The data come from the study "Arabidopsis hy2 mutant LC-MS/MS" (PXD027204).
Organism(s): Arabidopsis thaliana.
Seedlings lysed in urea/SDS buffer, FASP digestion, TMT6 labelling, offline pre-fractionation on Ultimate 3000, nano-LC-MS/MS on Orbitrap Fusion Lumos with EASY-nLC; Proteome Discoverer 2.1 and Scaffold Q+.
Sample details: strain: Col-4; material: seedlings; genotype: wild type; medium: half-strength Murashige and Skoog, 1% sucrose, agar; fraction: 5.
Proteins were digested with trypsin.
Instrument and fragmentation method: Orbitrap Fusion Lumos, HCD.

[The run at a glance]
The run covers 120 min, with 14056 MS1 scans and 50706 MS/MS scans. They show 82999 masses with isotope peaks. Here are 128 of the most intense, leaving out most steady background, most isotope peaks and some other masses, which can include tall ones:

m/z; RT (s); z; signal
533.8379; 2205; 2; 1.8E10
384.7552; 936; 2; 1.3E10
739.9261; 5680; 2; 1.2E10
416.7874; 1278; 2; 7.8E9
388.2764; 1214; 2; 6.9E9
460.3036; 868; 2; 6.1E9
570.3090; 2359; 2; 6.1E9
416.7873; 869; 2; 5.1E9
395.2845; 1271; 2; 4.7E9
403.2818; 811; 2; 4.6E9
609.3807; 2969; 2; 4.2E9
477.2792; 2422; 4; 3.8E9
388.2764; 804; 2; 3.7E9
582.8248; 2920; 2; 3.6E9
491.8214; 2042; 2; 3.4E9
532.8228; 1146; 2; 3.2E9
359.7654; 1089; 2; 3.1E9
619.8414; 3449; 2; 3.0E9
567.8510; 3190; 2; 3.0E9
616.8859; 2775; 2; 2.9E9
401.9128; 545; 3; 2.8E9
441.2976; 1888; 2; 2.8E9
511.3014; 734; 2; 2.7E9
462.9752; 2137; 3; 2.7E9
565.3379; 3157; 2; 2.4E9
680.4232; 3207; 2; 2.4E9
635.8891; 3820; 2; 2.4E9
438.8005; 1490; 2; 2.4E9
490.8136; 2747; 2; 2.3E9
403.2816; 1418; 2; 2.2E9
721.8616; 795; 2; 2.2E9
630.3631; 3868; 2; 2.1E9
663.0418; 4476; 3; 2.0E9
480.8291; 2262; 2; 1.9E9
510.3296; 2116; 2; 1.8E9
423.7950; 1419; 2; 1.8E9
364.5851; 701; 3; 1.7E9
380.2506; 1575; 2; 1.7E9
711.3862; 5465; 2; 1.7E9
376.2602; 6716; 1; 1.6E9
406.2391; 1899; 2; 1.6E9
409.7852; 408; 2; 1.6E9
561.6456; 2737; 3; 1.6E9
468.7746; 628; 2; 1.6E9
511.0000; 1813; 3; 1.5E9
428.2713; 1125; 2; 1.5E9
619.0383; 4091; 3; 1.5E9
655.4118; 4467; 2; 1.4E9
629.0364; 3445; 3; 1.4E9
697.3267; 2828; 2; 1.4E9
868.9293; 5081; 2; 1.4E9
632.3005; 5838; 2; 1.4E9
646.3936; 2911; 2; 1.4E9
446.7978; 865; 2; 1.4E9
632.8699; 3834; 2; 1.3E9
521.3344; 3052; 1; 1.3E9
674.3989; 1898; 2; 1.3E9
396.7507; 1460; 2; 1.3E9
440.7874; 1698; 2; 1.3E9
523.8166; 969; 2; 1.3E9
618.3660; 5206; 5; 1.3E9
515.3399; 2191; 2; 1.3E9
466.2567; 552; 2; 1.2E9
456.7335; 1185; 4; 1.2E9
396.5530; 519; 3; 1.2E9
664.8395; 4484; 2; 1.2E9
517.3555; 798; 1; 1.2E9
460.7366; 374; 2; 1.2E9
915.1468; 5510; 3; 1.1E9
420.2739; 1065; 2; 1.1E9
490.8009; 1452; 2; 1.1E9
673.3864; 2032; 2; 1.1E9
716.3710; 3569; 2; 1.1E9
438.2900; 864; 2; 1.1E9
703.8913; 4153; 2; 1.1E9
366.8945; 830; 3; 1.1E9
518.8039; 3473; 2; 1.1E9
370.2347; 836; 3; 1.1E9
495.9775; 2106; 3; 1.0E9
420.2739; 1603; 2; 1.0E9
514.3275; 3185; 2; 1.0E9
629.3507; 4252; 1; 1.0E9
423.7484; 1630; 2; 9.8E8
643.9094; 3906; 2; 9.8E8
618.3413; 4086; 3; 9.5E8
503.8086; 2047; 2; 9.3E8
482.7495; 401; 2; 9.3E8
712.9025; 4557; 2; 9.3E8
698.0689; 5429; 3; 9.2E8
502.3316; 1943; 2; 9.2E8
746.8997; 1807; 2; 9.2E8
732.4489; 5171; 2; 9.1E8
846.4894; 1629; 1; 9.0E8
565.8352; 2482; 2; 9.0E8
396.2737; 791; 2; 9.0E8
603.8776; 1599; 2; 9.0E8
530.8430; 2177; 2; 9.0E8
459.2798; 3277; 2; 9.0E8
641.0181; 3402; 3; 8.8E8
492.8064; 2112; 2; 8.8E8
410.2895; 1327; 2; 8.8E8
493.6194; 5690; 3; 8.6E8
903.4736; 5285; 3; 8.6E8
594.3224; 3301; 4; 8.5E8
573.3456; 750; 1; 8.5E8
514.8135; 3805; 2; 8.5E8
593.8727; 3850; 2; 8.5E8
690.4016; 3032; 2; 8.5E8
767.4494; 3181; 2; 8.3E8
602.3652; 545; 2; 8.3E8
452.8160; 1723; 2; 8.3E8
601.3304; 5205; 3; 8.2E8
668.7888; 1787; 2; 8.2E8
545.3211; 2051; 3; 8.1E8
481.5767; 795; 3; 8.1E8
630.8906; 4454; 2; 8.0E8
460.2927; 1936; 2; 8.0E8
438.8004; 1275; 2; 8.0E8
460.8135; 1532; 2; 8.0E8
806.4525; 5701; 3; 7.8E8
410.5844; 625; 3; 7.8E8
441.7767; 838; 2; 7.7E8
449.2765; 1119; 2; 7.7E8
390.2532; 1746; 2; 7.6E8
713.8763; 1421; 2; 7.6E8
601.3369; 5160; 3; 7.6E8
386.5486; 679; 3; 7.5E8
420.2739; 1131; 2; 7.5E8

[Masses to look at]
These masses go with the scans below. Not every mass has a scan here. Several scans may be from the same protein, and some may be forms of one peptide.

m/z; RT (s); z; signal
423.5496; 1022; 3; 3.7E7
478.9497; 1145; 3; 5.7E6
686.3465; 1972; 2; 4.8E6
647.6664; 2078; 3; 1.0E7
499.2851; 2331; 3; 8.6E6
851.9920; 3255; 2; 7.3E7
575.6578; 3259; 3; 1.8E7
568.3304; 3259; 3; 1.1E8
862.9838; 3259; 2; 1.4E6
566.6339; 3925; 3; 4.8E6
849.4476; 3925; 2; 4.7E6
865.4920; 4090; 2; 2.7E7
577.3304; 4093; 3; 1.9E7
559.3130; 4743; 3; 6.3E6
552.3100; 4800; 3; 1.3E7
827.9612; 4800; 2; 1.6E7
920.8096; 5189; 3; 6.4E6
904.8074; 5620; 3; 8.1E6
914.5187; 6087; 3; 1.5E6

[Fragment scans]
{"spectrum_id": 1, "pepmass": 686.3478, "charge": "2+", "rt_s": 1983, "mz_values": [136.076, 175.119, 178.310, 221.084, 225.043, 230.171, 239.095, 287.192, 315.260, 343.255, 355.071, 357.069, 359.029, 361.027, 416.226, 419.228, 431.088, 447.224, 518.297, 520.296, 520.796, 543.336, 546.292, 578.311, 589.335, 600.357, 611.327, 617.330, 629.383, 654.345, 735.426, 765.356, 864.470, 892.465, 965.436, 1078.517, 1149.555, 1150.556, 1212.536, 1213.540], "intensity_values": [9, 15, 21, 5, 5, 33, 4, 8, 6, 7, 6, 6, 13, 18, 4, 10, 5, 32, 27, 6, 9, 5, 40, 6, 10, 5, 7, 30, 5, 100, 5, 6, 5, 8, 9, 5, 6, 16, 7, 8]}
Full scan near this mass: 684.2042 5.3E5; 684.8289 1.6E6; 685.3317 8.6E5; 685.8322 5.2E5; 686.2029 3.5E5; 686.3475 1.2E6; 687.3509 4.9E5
Peptide call: (+229.16)-IAEGYEM(+15.99)ASR, highly likely, 90%
From: T-complex protein 1 subunit epsilon (CCT5, O04450)
Interpreted peaks: 136.076 [imm Y], 175.119 [y1], 230.171 [cleaved tag], 315.260 [a1], 343.255 [b1], 416.226 [y4-CH4SO], 543.336 [b3], 600.357 [b4], 654.345 [precursor-CH4SO 2+], 765.356 [y7-CH4SO], 864.470 [a6], 892.465 [b6], 965.436 [y9-CH4SO]

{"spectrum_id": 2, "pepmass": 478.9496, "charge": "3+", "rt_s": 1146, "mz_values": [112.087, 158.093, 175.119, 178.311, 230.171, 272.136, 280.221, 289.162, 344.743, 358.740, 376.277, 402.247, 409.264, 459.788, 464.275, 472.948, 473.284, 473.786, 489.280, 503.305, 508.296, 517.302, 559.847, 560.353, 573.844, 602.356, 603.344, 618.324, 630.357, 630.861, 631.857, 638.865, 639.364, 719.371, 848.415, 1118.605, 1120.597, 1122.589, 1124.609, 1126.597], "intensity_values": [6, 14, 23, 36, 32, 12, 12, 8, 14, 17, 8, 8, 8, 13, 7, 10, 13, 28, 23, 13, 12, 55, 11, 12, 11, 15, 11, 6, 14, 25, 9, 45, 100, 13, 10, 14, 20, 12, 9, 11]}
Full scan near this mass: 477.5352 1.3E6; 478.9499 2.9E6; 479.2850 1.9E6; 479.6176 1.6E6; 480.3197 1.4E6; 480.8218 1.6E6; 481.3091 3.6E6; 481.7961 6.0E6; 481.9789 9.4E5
Peptide call: (+229.16)-K(+229.16)ETESIGGR, almost certain, 99%
From: Zinc-finger homeodomain protein 2 (ZHD1, Q9SB61)
Interpreted peaks: 112.087 [imm R-NH3], 158.093 [y1-NH3], 175.119 [y1], 230.171 [cleaved tag], 272.136 [y3-NH3], 289.162 [y3], 358.740 [b2 2+], 402.247 [y4], 409.264 [b3 2+], 472.948 [precursor-H2O 3+], 473.284 [precursor-H2O 3+ 13C], 473.786 [b4 2+], 489.280 [y5], 508.296 [b5-H2O 2+], 517.302 [b5 2+], 573.844 [b6 2+], 602.356 [b7 2+], 618.324 [y6], 630.861 [b8 2+], 719.371 [y7], 848.415 [y8]

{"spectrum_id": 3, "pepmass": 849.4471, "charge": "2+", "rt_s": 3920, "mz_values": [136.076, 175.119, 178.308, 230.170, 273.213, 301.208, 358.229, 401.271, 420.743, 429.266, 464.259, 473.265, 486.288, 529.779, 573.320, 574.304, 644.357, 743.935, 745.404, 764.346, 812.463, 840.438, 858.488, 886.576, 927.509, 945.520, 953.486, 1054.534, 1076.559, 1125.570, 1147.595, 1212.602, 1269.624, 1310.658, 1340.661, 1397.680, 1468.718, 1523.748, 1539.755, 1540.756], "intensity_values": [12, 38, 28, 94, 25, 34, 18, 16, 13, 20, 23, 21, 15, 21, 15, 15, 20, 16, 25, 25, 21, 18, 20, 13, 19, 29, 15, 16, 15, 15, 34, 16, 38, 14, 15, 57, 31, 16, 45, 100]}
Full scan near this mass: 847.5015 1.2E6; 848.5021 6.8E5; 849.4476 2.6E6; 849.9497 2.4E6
Peptide call: (+229.16)-AGAGSATLSMAYAAAR, almost certain, 99%
From: Malate dehydrogenase, chloroplastic (At3g47520, Q9SN86)
Interpreted peaks: 136.076 [imm Y], 175.119 [y1], 230.170 [cleaved tag], 273.213 [a1], 301.208 [b1], 358.229 [b2], 401.271 [a3], 429.266 [b3], 486.288 [b4], 573.320 [b5], 644.357 [b6], 745.404 [b7], 840.438 [precursor-H2O 2+], 858.488 [b8], 927.509 [b9-H2O], 945.520 [b9], 953.486 [y9], 1054.534 [y10], 1076.559 [b10], 1125.570 [y11], 1147.595 [b11], 1212.602 [y12], 1269.624 [y13], 1310.658 [b12], 1340.661 [y14], 1397.680 [y15]

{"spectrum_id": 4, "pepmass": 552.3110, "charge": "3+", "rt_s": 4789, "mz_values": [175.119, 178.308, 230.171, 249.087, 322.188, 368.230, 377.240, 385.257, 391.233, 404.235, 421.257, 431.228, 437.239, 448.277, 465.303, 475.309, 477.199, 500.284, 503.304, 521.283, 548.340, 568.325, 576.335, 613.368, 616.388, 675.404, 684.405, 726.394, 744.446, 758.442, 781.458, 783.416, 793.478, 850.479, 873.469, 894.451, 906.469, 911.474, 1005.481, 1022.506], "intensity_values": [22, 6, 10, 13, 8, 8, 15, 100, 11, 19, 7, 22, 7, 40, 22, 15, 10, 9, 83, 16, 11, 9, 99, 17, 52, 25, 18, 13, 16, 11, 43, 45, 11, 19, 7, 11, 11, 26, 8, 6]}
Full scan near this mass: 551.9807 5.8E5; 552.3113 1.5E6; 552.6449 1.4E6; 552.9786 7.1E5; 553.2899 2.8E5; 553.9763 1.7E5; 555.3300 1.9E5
Peptide call: (+229.16)-SSVLQQGGTFVFR, almost certain, 99%
From: Thioredoxin superfamily protein (At5g65840, Q8L5Y8)
Interpreted peaks: 175.119 [y1], 230.171 [cleaved tag], 322.188 [y2], 404.235 [b2], 421.257 [y3], 475.309 [a3], 503.304 [b3], 568.325 [y4], 616.388 [b4], 726.394 [y6], 744.446 [b5], 783.416 [y7], 894.451 [y8-NH3], 911.474 [y8], 1022.506 [y9-NH3]

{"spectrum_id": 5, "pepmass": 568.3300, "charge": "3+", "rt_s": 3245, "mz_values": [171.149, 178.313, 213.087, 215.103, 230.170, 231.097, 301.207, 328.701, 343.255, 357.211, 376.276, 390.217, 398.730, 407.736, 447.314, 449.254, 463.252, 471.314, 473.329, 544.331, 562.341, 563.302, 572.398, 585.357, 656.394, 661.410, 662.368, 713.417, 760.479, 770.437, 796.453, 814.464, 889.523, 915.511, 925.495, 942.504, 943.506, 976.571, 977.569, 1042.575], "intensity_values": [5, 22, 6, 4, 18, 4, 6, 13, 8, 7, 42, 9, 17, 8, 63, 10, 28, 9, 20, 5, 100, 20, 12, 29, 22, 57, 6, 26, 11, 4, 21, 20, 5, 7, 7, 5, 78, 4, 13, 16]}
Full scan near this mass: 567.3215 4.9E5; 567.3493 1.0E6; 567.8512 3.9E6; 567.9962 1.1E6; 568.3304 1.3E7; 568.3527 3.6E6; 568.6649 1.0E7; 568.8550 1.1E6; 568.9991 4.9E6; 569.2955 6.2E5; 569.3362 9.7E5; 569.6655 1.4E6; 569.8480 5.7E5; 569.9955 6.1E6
Peptide call: (+229.16)-IQNAGTEVVDAK(+229.16), almost certain, 99%
From: Malate dehydrogenase, chloroplastic (At3g47520, Q9SN86)
Interpreted peaks: 213.087 [internal TE-H2O], 215.103 [internal VD], 230.170 [cleaved tag], 231.097 [internal TE], 343.255 [b1], 376.276 [y1], 447.314 [y2], 471.314 [b2], 544.331 [y3-H2O], 562.341 [y3], 585.357 [b3], 656.394 [b4], 661.410 [y4], 713.417 [b5], 760.479 [y5], 796.453 [b6-H2O], 814.464 [b6], 889.523 [y6], 915.511 [a7], 925.495 [b7-H2O], 943.506 [b7], 1042.575 [b8]

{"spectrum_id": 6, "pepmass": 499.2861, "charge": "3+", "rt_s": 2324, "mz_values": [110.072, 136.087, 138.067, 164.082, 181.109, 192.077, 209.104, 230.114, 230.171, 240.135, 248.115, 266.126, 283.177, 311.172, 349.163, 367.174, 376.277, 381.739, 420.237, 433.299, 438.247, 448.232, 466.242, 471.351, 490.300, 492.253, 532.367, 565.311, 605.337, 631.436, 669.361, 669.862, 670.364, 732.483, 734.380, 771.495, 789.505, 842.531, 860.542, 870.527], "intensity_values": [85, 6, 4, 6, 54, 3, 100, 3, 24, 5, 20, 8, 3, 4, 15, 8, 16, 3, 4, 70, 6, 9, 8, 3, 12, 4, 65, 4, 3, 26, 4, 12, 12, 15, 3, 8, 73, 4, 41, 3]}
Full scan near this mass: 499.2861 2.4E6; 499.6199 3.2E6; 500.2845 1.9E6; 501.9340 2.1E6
Peptide call: (+229.16)-MMIEETK(+229.16)R, highly likely, 90%
From: T-complex protein 1 subunit epsilon (CCT5, O04450)
Interpreted peaks: 230.171 [cleaved tag], 381.739 [y4 2+], 492.253 [b2], 605.337 [b3], 734.380 [b4]

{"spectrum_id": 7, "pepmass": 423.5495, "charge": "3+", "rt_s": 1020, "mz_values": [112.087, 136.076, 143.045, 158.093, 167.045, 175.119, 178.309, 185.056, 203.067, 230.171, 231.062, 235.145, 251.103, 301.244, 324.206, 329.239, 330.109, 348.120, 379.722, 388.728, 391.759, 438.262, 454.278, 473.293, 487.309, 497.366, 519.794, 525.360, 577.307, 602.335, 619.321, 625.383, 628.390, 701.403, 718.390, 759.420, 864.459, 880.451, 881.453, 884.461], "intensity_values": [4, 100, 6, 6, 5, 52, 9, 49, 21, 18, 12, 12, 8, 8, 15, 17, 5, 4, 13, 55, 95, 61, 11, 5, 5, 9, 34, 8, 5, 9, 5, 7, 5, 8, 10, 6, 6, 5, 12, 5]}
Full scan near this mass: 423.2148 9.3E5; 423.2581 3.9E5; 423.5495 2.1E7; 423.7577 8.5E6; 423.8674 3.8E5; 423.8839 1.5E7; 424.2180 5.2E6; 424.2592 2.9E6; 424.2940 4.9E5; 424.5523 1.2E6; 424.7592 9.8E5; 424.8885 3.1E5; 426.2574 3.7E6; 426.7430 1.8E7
Peptide call: unidentified

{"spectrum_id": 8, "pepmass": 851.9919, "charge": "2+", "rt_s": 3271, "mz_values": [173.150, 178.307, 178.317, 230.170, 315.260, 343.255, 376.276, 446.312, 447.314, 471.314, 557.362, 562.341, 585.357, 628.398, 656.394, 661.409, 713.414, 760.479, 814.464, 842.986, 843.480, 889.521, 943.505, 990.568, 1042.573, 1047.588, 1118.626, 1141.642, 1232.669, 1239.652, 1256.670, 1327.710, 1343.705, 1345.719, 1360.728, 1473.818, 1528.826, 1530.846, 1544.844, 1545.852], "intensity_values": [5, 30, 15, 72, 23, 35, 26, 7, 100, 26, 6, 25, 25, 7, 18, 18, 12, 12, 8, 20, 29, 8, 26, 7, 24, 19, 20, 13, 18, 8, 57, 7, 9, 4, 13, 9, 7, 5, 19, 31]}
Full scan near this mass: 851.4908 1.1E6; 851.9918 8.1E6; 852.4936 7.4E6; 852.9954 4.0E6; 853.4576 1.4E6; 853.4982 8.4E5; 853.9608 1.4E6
The same neutral mass as scan 5, in a different charge state and at about the same time. Shared peaks include scan 5's b7, b8, y1, y2, y3, y4, y5 and y6.
Peptide call: (+229.16)-IQNAGTEVVDAK(+229.16), almost certain, 99%
From: Malate dehydrogenase, chloroplastic (At3g47520, Q9SN86)
Interpreted peaks: 230.170 [cleaved tag], 315.260 [a1], 343.255 [b1], 376.276 [y1], 447.314 [y2], 471.314 [b2], 557.362 [a3], 562.341 [y3], 585.357 [b3], 628.398 [a4], 656.394 [b4], 661.409 [y4], 713.414 [b5], 760.479 [y5], 814.464 [b6], 842.986 [precursor-H2O 2+], 843.480 [precursor-NH3 2+], 889.521 [y6], 943.505 [b7], 990.568 [y7], 1042.573 [b8], 1047.588 [y8], 1118.626 [y9], 1141.642 [b9], 1232.669 [y10], 1239.652 [b10-NH3], 1256.670 [b10], 1327.710 [b11], 1343.705 [y11-NH3], 1360.728 [y11]

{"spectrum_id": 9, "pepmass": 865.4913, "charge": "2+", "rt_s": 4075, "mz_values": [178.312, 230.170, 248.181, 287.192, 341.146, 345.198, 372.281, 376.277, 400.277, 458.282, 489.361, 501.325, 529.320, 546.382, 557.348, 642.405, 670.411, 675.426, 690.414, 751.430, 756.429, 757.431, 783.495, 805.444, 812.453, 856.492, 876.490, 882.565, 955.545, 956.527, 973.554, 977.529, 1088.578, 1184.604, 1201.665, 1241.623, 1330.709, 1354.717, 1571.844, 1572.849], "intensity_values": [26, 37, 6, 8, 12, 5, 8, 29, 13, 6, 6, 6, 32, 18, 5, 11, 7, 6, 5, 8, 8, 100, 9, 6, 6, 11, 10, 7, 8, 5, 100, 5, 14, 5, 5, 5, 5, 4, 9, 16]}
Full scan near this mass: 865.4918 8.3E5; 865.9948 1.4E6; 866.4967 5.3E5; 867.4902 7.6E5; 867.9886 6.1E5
Peptide call: (+229.16)-GLEIDPSNEGLK(+229.16), almost certain, 99%
From: Hsp70-Hsp90 organizing protein 2 (HOP2, Q5XEP2)
Interpreted peaks: 230.170 [cleaved tag], 287.192 [b1], 372.281 [a2], 376.277 [y1], 400.277 [b2], 489.361 [y2], 501.325 [a3], 529.320 [b3], 546.382 [y3], 642.405 [b4], 675.426 [y4], 757.431 [b5], 856.492 [precursor-H2O 2+], 955.545 [y7-H2O], 956.527 [y7-NH3], 973.554 [y7], 1088.578 [y8], 1184.604 [b9], 1201.665 [y9], 1241.623 [b10], 1330.709 [y10], 1354.717 [b11]

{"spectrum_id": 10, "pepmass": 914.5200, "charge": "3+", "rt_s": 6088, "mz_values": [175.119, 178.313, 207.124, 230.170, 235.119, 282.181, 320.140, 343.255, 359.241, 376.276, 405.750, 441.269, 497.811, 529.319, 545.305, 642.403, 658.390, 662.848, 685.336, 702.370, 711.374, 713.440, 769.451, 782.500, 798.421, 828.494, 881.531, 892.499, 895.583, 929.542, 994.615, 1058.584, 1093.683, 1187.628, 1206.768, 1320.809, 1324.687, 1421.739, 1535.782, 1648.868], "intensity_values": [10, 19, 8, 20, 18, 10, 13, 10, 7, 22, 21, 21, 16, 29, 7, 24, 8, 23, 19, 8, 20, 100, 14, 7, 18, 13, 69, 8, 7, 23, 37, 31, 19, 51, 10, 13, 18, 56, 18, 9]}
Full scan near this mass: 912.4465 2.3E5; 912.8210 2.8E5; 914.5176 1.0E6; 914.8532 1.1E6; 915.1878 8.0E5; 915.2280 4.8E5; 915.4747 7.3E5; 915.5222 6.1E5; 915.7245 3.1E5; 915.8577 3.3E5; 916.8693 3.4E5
Peptide call: (+229.16)-IADLAPAIVLNPHEETGILGEAIR, almost certain, 99%
From: 3beta-hydroxysteroid-dehydrogenase/decarboxylase isoform 1 (3BETAHSD/D1, Q9FX01)
Interpreted peaks: 175.119 [y1], 207.124 [internal PH-CO], 230.170 [cleaved tag], 235.119 [internal PH], 282.181 [internal LAP], 343.255 [b1], 359.241 [y3], 405.750 [y8-H2O 2+], 529.319 [b3], 545.305 [y5], 642.403 [b4], 658.390 [y6], 662.848 [y12 2+], 702.370 [y13-H2O 2+], 711.374 [y13 2+], 713.440 [b5], 769.451 [b13-NH3 2+], 828.494 [y8], 881.531 [b7], 929.542 [y9], 994.615 [b8], 1058.584 [y10], 1093.683 [b9], 1187.628 [y11], 1206.768 [b10], 1320.809 [b11], 1324.687 [y12], 1421.739 [y13], 1535.782 [y14], 1648.868 [y15]

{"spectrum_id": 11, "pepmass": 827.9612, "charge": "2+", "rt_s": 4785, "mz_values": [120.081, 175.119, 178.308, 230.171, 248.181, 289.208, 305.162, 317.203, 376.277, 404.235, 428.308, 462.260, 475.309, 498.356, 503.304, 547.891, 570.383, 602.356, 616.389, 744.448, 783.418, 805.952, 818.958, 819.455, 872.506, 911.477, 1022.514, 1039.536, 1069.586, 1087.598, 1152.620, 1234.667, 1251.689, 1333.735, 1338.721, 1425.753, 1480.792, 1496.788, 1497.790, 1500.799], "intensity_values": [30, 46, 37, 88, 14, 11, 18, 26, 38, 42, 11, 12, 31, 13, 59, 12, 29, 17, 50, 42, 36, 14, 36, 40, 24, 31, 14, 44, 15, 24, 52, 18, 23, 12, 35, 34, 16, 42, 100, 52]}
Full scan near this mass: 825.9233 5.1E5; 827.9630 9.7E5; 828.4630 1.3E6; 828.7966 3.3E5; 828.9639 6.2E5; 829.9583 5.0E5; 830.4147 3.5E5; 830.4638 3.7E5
Same neutral mass as scan 4, in a different charge state and at about the same time. The peaks in common include that scan's b2, b3, b4, b5, y1, y7 and y8.
Peptide call: (+229.16)-SSVLQQGGTFVFR, almost certain, 99%
From: Thioredoxin superfamily protein (At5g65840, Q8L5Y8)
Interpreted peaks: 120.081 [imm F], 175.119 [y1], 230.171 [cleaved tag], 289.208 [a1], 305.162 [y2-NH3], 317.203 [b1], 404.235 [b2], 475.309 [a3], 503.304 [b3], 616.389 [b4], 744.448 [b5], 783.418 [y7], 818.958 [precursor-H2O 2+], 819.455 [precursor-NH3 2+], 872.506 [b6], 911.477 [y8], 1022.514 [y9-NH3], 1039.536 [y9], 1069.586 [b9-H2O], 1087.598 [b9], 1152.620 [y10], 1234.667 [b10], 1251.689 [y11], 1333.735 [b11], 1338.721 [y12], 1480.792 [b12]

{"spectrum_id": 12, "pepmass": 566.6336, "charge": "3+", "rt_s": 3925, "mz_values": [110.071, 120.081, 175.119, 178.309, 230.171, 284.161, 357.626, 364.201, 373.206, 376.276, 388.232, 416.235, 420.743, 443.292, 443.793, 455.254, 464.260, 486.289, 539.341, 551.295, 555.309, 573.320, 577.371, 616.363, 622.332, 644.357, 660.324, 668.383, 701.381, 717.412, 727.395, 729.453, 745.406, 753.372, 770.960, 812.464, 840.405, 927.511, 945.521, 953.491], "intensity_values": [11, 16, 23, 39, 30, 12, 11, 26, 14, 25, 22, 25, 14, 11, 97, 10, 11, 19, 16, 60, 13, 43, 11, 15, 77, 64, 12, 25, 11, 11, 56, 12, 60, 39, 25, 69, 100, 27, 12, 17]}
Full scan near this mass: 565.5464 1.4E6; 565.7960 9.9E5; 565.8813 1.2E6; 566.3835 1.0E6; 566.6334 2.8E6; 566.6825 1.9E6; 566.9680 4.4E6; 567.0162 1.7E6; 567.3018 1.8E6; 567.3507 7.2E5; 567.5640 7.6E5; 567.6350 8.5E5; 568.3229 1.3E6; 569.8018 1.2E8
Same neutral mass as scan 3, in a different charge state and at about the same time. The peaks in common include scan 3's b4, b5, b6, b7, b9, y1 and y9.
Peptide call: (+229.16)-AGAGSATLSMAYAAAR, almost certain, 99%
From: Malate dehydrogenase, chloroplastic (At3g47520, Q9SN86)
Interpreted peaks: 175.119 [y1], 230.171 [cleaved tag], 373.206 [internal SATL], 388.232 [y4], 486.289 [b4], 551.295 [y5], 555.309 [b5-H2O], 573.320 [b5], 616.363 [a6], 622.332 [y6], 644.357 [b6], 717.412 [a7], 727.395 [b7-H2O], 745.406 [b7], 753.372 [y7], 840.405 [y8], 927.511 [b9-H2O], 945.521 [b9], 953.491 [y9]

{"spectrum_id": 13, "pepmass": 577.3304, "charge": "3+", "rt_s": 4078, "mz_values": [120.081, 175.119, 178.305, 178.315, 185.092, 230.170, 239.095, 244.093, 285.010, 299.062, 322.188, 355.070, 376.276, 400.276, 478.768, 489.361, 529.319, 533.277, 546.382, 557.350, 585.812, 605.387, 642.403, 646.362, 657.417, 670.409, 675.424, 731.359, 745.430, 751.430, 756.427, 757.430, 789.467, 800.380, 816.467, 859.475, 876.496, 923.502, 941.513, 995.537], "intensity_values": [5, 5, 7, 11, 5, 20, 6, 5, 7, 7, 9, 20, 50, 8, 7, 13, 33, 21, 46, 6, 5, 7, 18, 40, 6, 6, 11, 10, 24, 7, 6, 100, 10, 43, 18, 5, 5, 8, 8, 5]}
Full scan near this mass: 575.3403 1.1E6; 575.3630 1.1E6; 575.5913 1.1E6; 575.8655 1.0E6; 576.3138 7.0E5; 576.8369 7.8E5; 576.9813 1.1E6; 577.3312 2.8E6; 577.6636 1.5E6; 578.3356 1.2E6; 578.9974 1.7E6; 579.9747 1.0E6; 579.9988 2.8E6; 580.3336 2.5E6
The same neutral mass as scan 9, at another charge and at about the same time. Recurring here: scan 9's b2, b3, b4, b5, y1, y2, y3 and y4.
Peptide call: (+229.16)-GLEIDPSNEGLK(+229.16), almost certain, 99%
From: Hsp70-Hsp90 organizing protein 2 (HOP2, Q5XEP2)
Interpreted peaks: 185.092 [internal PS], 230.170 [cleaved tag], 244.093 [internal NE], 376.276 [y1], 400.276 [b2], 478.768 [y7-NH3 2+], 489.361 [y2], 529.319 [b3], 546.382 [y3], 642.403 [b4], 657.417 [y4-H2O], 675.424 [y4], 757.430 [b5], 789.467 [y5], 859.475 [y6-NH3], 876.496 [y6], 923.502 [b7-H2O], 941.513 [b7]

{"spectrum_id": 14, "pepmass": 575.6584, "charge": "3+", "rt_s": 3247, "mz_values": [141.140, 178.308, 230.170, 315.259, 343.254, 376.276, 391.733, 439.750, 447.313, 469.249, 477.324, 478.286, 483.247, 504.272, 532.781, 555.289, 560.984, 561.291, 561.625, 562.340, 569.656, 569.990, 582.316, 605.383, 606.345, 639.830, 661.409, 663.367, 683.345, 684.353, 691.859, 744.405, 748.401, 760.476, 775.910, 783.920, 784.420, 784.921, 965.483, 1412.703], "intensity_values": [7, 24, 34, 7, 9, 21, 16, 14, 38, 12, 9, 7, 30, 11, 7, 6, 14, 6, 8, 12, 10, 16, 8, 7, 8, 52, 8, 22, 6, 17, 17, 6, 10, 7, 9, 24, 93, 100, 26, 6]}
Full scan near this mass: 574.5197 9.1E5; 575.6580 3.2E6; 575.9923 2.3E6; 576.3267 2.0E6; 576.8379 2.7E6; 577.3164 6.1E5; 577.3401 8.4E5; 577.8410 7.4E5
Compared with scan 8, this peptide measures about 21.98 Da heavier. Recurring here: scan 8's b1, y1, y2, y3, y4 and y5. Shifted by that mass: scan 8's b7 to 965.483.
Peptide call: (+229.16)-IQNAGTEVVDAK(+229.16) with a sodium ion in place of a proton (+21.982 Da); the site is not settled, highly likely, 90%
From: Malate dehydrogenase, chloroplastic (At3g47520, Q9SN86)
Interpreted peaks: 230.170 [cleaved tag], 315.259 [a1], 343.254 [b1], 376.276 [y1], 447.313 [y2], 562.340 [y3], 569.656 [precursor-H2O 3+], 569.990 [precursor-H2O 3+ 13C], 661.409 [y4], 683.345 [y11-NH3 2+], 691.859 [y11 2+], 760.476 [y5], 965.483 [b7]

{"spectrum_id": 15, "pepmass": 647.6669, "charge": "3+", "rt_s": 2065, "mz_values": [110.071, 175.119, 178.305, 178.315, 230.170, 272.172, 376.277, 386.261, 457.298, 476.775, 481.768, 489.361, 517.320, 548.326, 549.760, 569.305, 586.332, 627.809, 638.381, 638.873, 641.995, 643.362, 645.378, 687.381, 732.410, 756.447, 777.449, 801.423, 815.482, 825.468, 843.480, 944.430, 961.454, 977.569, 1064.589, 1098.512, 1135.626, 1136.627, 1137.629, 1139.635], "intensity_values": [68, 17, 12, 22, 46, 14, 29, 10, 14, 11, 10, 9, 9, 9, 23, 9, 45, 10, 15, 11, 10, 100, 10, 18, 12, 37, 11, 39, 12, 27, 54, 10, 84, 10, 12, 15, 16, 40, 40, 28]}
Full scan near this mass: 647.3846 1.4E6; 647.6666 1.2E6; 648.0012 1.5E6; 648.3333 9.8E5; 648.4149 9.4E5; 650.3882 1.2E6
Peptide call: (+229.16)-GVAADLSHC(+57.02)NTPSQVR, almost certain, 99%
From: Malate dehydrogenase, chloroplastic (At3g47520, Q9SN86)
Interpreted peaks: 110.071 [imm H], 175.119 [y1], 230.170 [cleaved tag], 386.261 [b2], 457.298 [b3], 481.768 [b8-H2O 2+], 549.760 [y9 2+], 569.305 [y5-NH3], 586.332 [y5], 627.809 [b10 2+], 641.995 [precursor-NH3 3+], 643.362 [b5], 687.381 [y6], 756.447 [b6], 801.423 [y7], 815.482 [a7], 825.468 [b7-H2O], 843.480 [b7], 944.430 [y8-NH3], 961.454 [y8], 1098.512 [y9]

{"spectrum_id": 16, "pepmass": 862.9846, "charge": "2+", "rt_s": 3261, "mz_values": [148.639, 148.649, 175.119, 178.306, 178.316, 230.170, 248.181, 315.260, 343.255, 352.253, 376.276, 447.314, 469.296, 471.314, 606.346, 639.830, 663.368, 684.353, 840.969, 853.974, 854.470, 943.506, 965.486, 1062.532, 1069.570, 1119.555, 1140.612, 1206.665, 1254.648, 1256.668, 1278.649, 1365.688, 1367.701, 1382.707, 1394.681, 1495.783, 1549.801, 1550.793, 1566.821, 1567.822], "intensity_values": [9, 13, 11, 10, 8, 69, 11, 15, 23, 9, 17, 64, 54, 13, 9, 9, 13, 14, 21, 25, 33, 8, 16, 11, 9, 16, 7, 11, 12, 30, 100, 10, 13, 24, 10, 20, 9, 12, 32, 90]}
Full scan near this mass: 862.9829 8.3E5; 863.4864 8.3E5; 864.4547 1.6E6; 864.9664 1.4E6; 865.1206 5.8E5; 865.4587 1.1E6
The same neutral mass as scan 14, in a different charge state and at about the same time. Shared peaks include scan 14's b1, b7, y1 and y2.
Peptide call: (+229.16)-IQNAGTEVVDAK(+229.16) plus a sodium ion in place of a proton (+21.982 Da), site not determined, highly likely, 90%
From: Malate dehydrogenase, chloroplastic (At3g47520, Q9SN86)
Interpreted peaks: 230.170 [cleaved tag], 315.260 [a1], 343.255 [b1], 376.276 [y1], 447.314 [y2], 471.314 [b2], 853.974 [precursor-H2O 2+], 854.470 [precursor-NH3 2+], 965.486 [b7], 1069.570 [y8], 1140.612 [y9], 1254.648 [y10], 1278.649 [b10], 1365.688 [y11-NH3], 1382.707 [y11]

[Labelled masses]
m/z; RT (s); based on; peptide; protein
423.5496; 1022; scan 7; unassigned; -
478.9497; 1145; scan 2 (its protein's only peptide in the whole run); (+229.16)-K(+229.16)ETESIGGR; ZHD1 (rests on one peptide)
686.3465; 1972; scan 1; (+229.16)-IAEGYEM(+15.99)ASR; CCT5
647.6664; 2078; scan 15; (+229.16)-GVAADLSHC(+57.02)NTPSQVR; At3g47520
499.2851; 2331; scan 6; (+229.16)-MMIEETK(+229.16)R; CCT5
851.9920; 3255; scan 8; (+229.16)-IQNAGTEVVDAK(+229.16); At3g47520
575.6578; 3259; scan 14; (+229.16)-IQNAGTEVVDAK(+229.16) plus a sodium ion in place of a proton (+21.982 Da), site not determined; At3g47520
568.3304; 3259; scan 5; (+229.16)-IQNAGTEVVDAK(+229.16); At3g47520
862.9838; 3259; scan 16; (+229.16)-IQNAGTEVVDAK(+229.16), carrying a sodium ion in place of a proton (+21.982 Da) at an undetermined site; At3g47520
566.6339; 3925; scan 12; (+229.16)-AGAGSATLSMAYAAAR; At3g47520
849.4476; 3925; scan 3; (+229.16)-AGAGSATLSMAYAAAR; At3g47520
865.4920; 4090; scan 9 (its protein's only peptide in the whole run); (+229.16)-GLEIDPSNEGLK(+229.16); HOP2 (rests on one peptide)
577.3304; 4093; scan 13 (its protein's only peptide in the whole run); (+229.16)-GLEIDPSNEGLK(+229.16); HOP2 (rests on one peptide)
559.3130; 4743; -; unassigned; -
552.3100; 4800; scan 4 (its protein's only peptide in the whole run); (+229.16)-SSVLQQGGTFVFR; Thioredoxin superfamily protein (Q8L5Y8) (rests on one peptide)
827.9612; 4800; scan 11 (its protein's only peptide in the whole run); (+229.16)-SSVLQQGGTFVFR; Thioredoxin superfamily protein (Q8L5Y8) (rests on one peptide)
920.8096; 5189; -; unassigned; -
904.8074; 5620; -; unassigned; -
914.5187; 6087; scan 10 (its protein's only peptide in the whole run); (+229.16)-IADLAPAIVLNPHEETGILGEAIR; 3BETAHSD/D1 (rests on one peptide)

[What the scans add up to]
- Scans 1 and 6: 2 peptides of T-complex protein 1 subunit epsilon (CCT5, O04450). These scans cover residues 129-138 and 389-396 of its 535 residues.
- Scans 3, 5, 8, 12, 14, 15 and 16: 3 peptides of Malate dehydrogenase, chloroplastic (At3g47520, Q9SN86). These scans cover residues 121-136 and 288-315 of its 403 residues.